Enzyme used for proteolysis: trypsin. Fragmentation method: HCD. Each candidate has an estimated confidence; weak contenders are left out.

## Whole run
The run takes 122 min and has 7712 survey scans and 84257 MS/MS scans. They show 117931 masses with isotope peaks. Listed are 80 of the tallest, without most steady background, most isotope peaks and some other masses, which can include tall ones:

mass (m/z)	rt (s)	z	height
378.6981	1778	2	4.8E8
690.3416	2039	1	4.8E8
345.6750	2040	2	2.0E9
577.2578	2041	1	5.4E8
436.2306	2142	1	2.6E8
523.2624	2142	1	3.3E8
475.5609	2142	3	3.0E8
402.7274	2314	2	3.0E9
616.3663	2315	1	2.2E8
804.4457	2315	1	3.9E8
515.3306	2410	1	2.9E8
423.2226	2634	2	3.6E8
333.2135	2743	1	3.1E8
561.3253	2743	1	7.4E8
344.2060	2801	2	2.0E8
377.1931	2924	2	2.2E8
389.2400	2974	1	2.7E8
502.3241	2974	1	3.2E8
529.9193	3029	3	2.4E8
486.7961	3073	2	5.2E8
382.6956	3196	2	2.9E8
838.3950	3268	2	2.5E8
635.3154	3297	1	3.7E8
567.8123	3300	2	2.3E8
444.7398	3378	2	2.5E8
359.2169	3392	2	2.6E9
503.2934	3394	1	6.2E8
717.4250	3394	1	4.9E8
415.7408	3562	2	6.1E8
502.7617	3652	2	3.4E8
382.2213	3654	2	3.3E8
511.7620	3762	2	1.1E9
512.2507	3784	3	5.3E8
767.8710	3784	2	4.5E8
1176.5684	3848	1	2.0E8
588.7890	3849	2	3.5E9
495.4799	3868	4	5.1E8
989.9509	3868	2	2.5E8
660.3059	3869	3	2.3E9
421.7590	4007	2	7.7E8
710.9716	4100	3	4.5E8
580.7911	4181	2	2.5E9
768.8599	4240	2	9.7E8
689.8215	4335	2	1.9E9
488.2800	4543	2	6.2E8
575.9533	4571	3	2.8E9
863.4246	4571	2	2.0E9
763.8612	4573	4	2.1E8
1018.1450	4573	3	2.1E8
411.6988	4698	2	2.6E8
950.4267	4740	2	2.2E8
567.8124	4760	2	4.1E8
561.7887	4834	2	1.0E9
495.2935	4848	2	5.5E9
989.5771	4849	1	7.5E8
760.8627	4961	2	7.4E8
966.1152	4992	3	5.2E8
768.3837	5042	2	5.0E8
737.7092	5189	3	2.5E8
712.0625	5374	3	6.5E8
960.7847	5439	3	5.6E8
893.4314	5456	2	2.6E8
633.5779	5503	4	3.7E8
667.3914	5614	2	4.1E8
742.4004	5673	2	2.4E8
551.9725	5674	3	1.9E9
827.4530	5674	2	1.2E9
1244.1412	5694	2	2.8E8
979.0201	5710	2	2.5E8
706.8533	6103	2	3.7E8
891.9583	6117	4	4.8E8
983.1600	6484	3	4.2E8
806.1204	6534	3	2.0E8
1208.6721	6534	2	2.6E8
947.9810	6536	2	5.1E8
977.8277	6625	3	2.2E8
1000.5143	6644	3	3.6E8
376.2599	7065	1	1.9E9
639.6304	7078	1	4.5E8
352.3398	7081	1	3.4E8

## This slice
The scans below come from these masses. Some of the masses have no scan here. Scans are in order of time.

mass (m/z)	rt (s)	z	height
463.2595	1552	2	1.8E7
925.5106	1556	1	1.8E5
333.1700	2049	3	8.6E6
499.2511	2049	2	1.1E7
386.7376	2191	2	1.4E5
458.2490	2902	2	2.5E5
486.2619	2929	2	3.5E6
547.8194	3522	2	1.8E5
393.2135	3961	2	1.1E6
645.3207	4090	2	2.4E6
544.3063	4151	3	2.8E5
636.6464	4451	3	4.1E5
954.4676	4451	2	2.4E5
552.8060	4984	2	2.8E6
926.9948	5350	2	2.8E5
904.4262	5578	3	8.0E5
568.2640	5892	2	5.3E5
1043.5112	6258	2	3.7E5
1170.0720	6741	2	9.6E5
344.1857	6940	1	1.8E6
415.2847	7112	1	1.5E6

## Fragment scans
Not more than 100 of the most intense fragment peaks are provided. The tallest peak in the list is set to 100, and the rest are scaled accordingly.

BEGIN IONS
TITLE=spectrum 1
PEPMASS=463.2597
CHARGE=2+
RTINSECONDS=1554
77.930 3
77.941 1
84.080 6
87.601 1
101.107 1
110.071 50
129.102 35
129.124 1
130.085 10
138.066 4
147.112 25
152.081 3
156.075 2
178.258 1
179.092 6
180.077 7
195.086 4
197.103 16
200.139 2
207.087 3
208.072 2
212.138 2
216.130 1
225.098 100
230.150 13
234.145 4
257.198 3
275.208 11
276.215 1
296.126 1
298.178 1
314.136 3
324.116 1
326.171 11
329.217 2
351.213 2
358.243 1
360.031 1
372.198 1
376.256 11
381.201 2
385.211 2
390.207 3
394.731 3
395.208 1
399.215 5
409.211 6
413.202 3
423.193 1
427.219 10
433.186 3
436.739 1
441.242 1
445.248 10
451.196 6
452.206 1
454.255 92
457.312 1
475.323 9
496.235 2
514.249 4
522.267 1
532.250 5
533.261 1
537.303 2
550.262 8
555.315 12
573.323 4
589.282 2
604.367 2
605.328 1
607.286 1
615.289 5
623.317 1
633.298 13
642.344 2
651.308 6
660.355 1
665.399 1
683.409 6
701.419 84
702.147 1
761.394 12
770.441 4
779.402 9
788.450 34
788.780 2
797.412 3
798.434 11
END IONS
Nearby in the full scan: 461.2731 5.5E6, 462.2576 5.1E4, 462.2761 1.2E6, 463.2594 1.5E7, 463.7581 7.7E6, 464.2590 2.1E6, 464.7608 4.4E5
Top candidate: HSPEVTKK
Match confidence: near certain, 99%
Labelled peaks:
84.080 → immonium K-NH3
101.107 → immonium K
110.071 → immonium H
129.102 → y1-H2O
130.085 → y1-NH3
147.112 → y1
197.103 → a2
207.087 → b2-H2O
212.138 → int TK-H2O
225.098 → b2
230.150 → int TK
257.198 → y2-H2O
275.208 → y2
296.126 → int SPE-H2O
314.136 → int SPE
326.171 → int PEV
329.217 → int VTK
351.213 → y6++
358.243 → y3-H2O
376.256 → y3
381.201 → b7-H2O++
390.207 → b7++
394.731 → y7++
413.202 → int SPEV
427.219 → int PEVT
433.186 → b4-H2O
451.196 → b4
454.255 → precursor-H2O++
457.312 → y4-H2O
475.323 → y4
522.267 → a5
532.250 → b5-H2O
550.262 → b5
555.315 → int PEVTK
604.367 → y5
623.317 → a6
633.298 → b6-H2O
651.308 → b6
683.409 → y6-H2O
701.419 → y6
761.394 → b7-H2O
770.441 → y7-H2O
779.402 → b7
788.450 → y7

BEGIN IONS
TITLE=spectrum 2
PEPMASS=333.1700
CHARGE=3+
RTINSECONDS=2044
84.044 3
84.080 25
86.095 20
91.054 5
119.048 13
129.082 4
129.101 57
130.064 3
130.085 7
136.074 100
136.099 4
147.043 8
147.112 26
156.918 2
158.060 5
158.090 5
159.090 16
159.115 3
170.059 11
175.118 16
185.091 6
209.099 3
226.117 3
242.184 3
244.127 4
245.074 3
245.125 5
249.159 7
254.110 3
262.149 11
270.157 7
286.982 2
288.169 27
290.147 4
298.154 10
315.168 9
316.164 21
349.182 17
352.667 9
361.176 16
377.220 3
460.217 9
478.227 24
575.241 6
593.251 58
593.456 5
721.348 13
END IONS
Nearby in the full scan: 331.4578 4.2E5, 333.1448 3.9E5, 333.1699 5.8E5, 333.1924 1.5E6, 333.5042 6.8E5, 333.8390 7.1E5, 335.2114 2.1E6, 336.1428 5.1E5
Top candidate: YIKDESSR
Match confidence: near certain, 99%
Labelled peaks:
84.044 → immonium E-H2O
84.080 → immonium K-NH3
86.095 → immonium L/I
136.074 → immonium Y
158.090 → y1-NH3
175.118 → y1
242.184 → int IK
244.127 → int KD
245.074 → int DE
245.125 → y2-NH3
249.159 → a2
262.149 → y2
349.182 → y3
352.667 → y6-NH3++
361.176 → y6++
460.217 → y4-H2O
478.227 → y4
575.241 → y5-H2O
593.251 → y5
721.348 → y6

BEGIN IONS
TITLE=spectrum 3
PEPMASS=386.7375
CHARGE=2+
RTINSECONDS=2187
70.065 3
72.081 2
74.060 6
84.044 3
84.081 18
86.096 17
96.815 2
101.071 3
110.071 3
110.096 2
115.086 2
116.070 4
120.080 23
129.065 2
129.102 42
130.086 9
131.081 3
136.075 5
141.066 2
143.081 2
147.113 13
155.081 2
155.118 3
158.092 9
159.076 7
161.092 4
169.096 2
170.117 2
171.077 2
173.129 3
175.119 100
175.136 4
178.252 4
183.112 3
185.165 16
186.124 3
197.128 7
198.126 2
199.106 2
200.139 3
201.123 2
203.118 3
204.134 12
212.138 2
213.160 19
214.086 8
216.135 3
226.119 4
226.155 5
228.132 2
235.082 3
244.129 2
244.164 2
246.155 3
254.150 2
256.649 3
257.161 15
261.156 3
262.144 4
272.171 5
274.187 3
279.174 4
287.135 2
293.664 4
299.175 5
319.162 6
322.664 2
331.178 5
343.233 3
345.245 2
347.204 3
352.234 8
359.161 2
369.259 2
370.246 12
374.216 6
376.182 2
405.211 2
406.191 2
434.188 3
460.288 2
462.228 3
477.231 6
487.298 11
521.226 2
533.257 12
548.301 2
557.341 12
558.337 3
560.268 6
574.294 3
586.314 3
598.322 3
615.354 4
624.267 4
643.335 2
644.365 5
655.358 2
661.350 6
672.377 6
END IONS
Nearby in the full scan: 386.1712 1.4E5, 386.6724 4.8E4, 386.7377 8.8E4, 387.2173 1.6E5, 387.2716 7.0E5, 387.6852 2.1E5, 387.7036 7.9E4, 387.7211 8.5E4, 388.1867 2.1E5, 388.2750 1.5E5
Top candidate: KSPITAR
Match confidence: near certain, 99%
Labelled peaks:
70.065 → immonium P
74.060 → immonium T
84.081 → immonium K-NH3
86.096 → immonium L/I
158.092 → y1-NH3
175.119 → y1
198.126 → b2-H2O
199.106 → b2-NH3
216.135 → b2
246.155 → y2
279.174 → y5++
347.204 → y3
460.288 → y4
557.341 → y5
644.365 → y6

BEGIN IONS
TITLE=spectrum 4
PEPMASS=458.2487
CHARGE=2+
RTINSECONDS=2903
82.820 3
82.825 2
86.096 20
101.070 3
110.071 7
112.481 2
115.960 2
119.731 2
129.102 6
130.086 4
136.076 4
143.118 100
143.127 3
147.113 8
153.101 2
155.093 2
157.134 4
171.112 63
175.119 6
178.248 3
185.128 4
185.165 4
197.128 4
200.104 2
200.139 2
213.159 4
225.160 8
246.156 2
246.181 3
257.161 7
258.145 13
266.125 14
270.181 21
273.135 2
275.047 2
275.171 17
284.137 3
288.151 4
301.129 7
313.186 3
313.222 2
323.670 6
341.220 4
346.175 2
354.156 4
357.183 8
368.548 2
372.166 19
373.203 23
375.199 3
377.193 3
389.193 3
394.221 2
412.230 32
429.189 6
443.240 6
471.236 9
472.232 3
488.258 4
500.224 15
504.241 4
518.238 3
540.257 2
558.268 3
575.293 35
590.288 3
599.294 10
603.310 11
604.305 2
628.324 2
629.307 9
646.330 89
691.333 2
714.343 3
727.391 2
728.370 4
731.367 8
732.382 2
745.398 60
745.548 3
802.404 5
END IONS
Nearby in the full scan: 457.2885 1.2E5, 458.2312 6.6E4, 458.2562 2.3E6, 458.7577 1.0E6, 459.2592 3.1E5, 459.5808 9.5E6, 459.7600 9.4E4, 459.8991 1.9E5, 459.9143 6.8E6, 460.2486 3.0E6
Top candidate: LAQVEEAR
Match confidence: very likely, 90%
Labelled peaks:
86.096 → immonium L/I
101.070 → immonium Q
157.134 → a2
175.119 → y1
185.128 → b2
246.156 → y2
313.186 → b3
375.199 → y3
504.241 → y4
603.310 → y5
714.343 → y6-NH3
731.367 → y6
802.404 → y7
Probable co-eluting peptide: GLVAYHQK (2+, m/z 458.26): y1 147.113, b2 171.112, b3 270.181, y2 275.171, b4 341.220, y3 412.230, y4 575.293, y5 646.330, y6 745.398

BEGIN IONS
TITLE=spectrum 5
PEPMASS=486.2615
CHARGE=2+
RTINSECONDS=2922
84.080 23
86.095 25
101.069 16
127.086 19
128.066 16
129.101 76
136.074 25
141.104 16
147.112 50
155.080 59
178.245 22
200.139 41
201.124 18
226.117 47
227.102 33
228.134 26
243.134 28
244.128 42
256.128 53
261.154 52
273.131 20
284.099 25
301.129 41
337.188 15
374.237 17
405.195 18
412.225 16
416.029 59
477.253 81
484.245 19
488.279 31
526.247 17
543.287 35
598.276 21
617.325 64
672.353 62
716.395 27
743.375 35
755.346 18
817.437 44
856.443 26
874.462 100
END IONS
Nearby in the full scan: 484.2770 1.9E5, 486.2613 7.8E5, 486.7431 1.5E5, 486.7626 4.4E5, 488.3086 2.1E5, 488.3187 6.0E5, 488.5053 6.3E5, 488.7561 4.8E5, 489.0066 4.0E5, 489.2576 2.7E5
Top candidate: PGTVENLNK
Match confidence: near certain, 99%
Labelled peaks:
84.080 → immonium K-NH3
86.095 → immonium L/I
127.086 → a2
129.101 → y1-H2O
147.112 → y1
155.080 → b2
201.124 → int TV
228.134 → a3
244.128 → y2-NH3
256.128 → b3
261.154 → y2
337.188 → b4-H2O
374.237 → y3
477.253 → precursor-H2O++
484.245 → b5
488.279 → y4
598.276 → b6
617.325 → y5
716.395 → y6
817.437 → y7
856.443 → y8-H2O
874.462 → y8

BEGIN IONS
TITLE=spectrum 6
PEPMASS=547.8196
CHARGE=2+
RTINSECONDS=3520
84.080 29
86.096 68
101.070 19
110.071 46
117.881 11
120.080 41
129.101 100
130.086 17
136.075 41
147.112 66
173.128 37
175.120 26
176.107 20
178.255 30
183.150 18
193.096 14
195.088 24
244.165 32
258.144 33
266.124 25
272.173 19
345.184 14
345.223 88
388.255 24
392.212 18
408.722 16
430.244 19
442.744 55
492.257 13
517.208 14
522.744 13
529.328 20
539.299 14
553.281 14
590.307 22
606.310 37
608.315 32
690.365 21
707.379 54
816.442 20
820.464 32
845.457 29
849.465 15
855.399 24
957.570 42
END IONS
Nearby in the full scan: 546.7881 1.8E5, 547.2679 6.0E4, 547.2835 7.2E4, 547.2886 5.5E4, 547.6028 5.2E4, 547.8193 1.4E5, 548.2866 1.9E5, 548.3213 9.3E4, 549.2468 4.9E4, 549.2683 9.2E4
Top candidate: HGAIQTVLQK
Match confidence: near certain, 99%
Labelled peaks:
84.080 → immonium K-NH3
86.096 → immonium L/I
101.070 → immonium Q
110.071 → immonium H
129.101 → y1-H2O
130.086 → y1-NH3
147.112 → y1
195.088 → b2
258.144 → y2-NH3
266.124 → b3
345.184 → b7-H2O++
388.255 → y3
539.299 → precursor-NH3++
590.307 → b6-H2O
608.315 → b6
690.365 → b7-NH3
707.379 → b7
820.464 → b8
957.570 → y9

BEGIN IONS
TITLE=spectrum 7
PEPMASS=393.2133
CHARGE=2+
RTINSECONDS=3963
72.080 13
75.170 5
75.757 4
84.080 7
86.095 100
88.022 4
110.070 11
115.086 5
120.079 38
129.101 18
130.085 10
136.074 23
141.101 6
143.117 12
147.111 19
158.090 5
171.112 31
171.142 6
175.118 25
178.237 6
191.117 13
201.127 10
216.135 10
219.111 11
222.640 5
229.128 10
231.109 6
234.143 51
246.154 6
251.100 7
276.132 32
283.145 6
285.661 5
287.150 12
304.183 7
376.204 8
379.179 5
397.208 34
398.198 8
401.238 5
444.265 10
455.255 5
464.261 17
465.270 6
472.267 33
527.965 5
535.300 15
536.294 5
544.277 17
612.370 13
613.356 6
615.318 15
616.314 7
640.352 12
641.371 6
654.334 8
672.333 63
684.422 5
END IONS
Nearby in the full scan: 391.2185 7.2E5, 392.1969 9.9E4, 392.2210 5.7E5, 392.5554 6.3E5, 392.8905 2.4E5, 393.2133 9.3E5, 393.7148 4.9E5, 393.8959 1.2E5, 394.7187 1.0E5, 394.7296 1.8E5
Top candidate: LGAFYSK
Match confidence: near certain, 99%
Labelled peaks:
84.080 → immonium K-NH3
86.095 → immonium L/I
120.079 → immonium F
129.101 → y1-H2O
130.085 → y1-NH3
136.074 → immonium Y
143.117 → a2
147.111 → y1
171.112 → b2
191.117 → int AF-CO
216.135 → y2-H2O
219.111 → int AF
234.143 → y2
251.100 → int YS
276.132 → int GAF
397.208 → y3
544.277 → y4
615.318 → y5
654.334 → y6-H2O
672.333 → y6

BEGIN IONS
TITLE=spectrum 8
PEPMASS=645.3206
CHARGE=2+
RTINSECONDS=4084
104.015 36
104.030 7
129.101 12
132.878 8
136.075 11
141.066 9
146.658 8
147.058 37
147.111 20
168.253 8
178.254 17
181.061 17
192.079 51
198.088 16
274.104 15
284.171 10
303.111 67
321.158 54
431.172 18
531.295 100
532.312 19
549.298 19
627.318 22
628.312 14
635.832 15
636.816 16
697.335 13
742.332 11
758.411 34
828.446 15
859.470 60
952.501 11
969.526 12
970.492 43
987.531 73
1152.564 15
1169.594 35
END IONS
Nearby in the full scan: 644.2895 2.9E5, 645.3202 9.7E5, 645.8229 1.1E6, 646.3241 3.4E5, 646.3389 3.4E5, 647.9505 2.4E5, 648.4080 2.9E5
Top candidate: C[+71.0371]QQTLNPLC[+71.0371]K
Match confidence: very likely, 90%
Labelled peaks:
129.101 → y1-H2O
147.058 → a1
147.111 → y1
303.111 → b2
321.158 → y2
431.172 → b3
531.295 → y4
549.298 → y9-H2O++
628.312 → y5-NH3
636.816 → precursor-NH3++
758.411 → y6
859.470 → y7
969.526 → y8-H2O
970.492 → y8-NH3
987.531 → y8

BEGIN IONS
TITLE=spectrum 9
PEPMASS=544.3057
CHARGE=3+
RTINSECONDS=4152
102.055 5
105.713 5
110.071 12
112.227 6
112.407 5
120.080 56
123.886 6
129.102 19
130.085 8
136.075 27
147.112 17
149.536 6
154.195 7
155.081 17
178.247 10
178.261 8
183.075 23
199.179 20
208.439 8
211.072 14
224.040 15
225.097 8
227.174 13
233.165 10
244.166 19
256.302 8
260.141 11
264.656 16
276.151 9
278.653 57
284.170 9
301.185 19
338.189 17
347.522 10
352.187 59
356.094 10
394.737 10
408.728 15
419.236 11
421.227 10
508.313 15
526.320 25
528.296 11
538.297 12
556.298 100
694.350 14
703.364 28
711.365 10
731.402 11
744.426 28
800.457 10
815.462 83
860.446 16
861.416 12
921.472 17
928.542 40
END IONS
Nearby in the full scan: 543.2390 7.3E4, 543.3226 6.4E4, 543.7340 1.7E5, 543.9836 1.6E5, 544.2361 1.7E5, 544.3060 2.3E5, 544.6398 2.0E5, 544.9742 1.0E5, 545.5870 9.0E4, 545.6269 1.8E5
Top candidate: RVYHFIATQTLGPK
Match confidence: near certain, 99%
Labelled peaks:
110.071 → immonium H
120.080 → b2-NH3++
129.102 → y1-H2O
130.085 → y1-NH3
136.075 → immonium Y
147.112 → y1
155.081 → int GP
244.166 → y2
278.653 → b4++
301.185 → y3
352.187 → b5++
408.728 → b6++
419.236 → b3
538.297 → precursor-H2O+++
556.298 → b4
703.364 → b5
744.426 → y7
815.462 → y8
928.542 → y9

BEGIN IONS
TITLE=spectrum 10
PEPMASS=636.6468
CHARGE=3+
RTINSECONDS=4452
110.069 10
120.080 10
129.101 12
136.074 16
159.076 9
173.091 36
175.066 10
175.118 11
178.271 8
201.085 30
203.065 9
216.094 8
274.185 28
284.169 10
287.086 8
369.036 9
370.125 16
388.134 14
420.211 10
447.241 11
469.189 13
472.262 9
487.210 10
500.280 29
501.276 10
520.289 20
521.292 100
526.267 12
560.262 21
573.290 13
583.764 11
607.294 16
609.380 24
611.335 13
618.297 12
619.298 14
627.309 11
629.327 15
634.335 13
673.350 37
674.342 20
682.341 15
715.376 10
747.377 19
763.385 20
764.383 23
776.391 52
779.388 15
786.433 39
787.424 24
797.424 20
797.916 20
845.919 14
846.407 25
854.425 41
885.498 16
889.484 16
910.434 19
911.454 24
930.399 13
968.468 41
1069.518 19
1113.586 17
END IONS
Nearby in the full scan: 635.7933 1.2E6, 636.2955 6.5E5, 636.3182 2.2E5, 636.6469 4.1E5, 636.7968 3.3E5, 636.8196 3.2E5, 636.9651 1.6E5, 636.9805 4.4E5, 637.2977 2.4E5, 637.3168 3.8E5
Top candidate: AENTELHSHIFEPEVR
Match confidence: near certain, 99%
Labelled peaks:
110.069 → immonium H
120.080 → immonium F
173.091 → a2
175.118 → y1
201.085 → b2
274.185 → y2
500.280 → y4
629.327 → y5
673.350 → y11-H2O++
776.391 → y6
845.919 → y14-NH3++
854.425 → y14++
889.484 → y7
910.434 → y15-NH3++
1113.586 → y9

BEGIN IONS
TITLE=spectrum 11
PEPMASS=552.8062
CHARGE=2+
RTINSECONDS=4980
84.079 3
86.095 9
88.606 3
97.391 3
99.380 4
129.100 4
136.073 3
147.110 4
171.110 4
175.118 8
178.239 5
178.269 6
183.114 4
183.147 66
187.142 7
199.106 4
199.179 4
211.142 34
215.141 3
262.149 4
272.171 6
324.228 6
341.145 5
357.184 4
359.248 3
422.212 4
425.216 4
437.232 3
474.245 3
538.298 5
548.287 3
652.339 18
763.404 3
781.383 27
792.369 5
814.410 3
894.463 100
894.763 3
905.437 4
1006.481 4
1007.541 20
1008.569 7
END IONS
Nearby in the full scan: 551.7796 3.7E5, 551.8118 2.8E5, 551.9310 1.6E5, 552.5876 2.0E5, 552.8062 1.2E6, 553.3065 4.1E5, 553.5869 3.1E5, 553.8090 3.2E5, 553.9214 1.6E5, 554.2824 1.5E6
Top candidate: PILENLYSR
Match confidence: near certain, 99%
Labelled peaks:
86.095 → immonium L/I
136.073 → immonium Y
175.118 → y1
183.147 → a2
211.142 → b2
262.149 → y2
324.228 → b3
425.216 → y3
538.298 → y4
652.339 → y5
781.383 → y6
894.463 → y7
1007.541 → y8

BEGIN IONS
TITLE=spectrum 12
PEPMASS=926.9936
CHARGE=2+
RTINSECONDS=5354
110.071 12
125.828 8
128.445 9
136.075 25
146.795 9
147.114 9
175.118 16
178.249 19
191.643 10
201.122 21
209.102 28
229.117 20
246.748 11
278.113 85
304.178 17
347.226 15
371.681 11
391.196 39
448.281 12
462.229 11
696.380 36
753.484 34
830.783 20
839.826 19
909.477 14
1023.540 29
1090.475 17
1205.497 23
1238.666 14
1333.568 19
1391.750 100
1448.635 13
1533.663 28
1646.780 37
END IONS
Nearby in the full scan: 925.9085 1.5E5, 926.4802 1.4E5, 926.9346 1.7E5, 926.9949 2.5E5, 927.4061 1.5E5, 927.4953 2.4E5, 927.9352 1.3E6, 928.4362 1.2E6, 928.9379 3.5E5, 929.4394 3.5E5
Top candidate: YNLAPGTLYQANVTSLK
Match confidence: very likely, 90%
Labelled peaks:
136.075 → immonium Y
147.114 → y1
201.122 → int VT
278.113 → b2
347.226 → y3
391.196 → b3
448.281 → y4
462.229 → b4
696.380 → y13++
1023.540 → y9
1391.750 → y13

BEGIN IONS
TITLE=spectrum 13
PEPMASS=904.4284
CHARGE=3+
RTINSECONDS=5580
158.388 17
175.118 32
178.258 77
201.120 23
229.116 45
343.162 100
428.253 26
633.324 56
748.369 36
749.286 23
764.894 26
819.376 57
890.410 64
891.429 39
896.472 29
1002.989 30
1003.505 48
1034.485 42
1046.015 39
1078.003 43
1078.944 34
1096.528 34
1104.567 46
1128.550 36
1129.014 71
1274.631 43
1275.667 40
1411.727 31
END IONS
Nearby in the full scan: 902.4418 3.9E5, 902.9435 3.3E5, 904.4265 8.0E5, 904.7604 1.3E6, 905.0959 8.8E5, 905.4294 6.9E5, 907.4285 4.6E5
Top candidate: LDNLTSC[+71.0371]FTSM[+15.9949]HGLTLAADTEIDR
Match confidence: very likely, 90%
Labelled peaks:
175.118 → y1
201.120 → a2
229.116 → b2
343.162 → b3
633.324 → y5
819.376 → y7
890.410 → y8
1003.505 → y9
1034.485 → y18++
1078.003 → y19++
1104.567 → y10
1411.727 → y13

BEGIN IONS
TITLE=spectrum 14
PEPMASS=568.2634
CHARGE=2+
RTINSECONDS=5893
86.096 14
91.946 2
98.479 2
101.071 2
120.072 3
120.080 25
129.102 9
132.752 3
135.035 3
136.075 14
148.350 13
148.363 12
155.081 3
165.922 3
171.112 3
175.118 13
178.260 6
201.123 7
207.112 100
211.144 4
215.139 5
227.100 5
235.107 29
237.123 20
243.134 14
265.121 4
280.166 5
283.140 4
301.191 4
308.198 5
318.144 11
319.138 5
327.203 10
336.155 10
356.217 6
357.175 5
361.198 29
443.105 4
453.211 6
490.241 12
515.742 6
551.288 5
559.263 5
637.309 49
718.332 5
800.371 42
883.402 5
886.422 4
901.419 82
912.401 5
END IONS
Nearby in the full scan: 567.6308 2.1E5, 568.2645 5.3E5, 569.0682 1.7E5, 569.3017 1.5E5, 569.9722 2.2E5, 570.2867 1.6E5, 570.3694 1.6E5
Top candidate: SFTYFEWR
Match confidence: near certain, 99%
Labelled peaks:
120.080 → immonium F
136.075 → immonium Y
175.118 → y1
207.112 → a2
235.107 → b2
318.144 → b3-H2O
336.155 → b3
361.198 → y2
490.241 → y3
515.742 → y7-H2O++
559.263 → precursor-H2O++
637.309 → y4
800.371 → y5
883.402 → y6-H2O
901.419 → y6

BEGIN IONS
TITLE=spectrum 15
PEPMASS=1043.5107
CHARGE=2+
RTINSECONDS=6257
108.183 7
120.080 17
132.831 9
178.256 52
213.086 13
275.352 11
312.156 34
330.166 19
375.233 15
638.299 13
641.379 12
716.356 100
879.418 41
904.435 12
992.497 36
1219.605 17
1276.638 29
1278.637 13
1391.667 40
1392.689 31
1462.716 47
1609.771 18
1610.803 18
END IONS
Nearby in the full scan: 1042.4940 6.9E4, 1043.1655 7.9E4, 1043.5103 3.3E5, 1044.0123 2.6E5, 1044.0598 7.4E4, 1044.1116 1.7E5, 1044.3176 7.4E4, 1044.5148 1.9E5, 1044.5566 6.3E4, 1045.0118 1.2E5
Top candidate: ETVFFAN[+0.9840]GNILYPEDISR
Match confidence: near certain, 98%
Labelled peaks:
120.080 → immonium F
213.086 → b2-H2O
312.156 → b3-H2O
330.166 → b3
375.233 → y3
716.356 → y6
879.418 → y7
992.497 → y8
1219.605 → y10
1276.638 → y11
1391.667 → y12
1462.716 → y13
1609.771 → y14

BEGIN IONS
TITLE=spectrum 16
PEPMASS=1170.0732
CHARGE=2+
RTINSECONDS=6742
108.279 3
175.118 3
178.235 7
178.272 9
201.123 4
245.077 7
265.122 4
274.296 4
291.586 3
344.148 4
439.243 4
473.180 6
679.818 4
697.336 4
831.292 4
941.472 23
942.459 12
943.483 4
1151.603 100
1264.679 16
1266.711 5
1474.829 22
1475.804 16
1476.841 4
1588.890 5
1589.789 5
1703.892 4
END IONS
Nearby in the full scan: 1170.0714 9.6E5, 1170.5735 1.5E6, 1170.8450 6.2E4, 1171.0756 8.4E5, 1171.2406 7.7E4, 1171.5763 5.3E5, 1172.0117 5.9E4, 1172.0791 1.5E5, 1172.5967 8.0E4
Top candidate: DIDEYDNPLLPLPFNFNFR
Match confidence: near certain, 99%
Labelled peaks:
175.118 → y1
201.123 → a2
245.077 → int DE
344.148 → b3
473.180 → b4
697.336 → y5
941.472 → y7
1151.603 → y9
1264.679 → y10
1474.829 → y12
1588.890 → y13
1703.892 → y14

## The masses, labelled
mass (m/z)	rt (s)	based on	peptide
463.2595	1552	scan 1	HSPEVTKK
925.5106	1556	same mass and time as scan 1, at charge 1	HSPEVTKK
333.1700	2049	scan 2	YIKDESSR
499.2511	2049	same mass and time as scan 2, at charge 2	YIKDESSR
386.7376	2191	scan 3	KSPITAR
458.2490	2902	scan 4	LAQVEEAR
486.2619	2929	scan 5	PGTVENLNK
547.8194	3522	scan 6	HGAIQTVLQK
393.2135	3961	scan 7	LGAFYSK
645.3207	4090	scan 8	C[+71.0371]QQTLNPLC[+71.0371]K
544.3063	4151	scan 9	RVYHFIATQTLGPK
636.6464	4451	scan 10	AENTELHSHIFEPEVR
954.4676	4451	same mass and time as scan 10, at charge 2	AENTELHSHIFEPEVR
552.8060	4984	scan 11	PILENLYSR
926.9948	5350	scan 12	YNLAPGTLYQANVTSLK
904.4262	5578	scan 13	LDNLTSC[+71.0371]FTSM[+15.9949]HGLTLAADTEIDR
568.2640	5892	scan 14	SFTYFEWR
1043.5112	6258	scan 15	ETVFFAN[+0.9840]GNILYPEDISR
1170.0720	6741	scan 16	DIDEYDNPLLPLPFNFNFR
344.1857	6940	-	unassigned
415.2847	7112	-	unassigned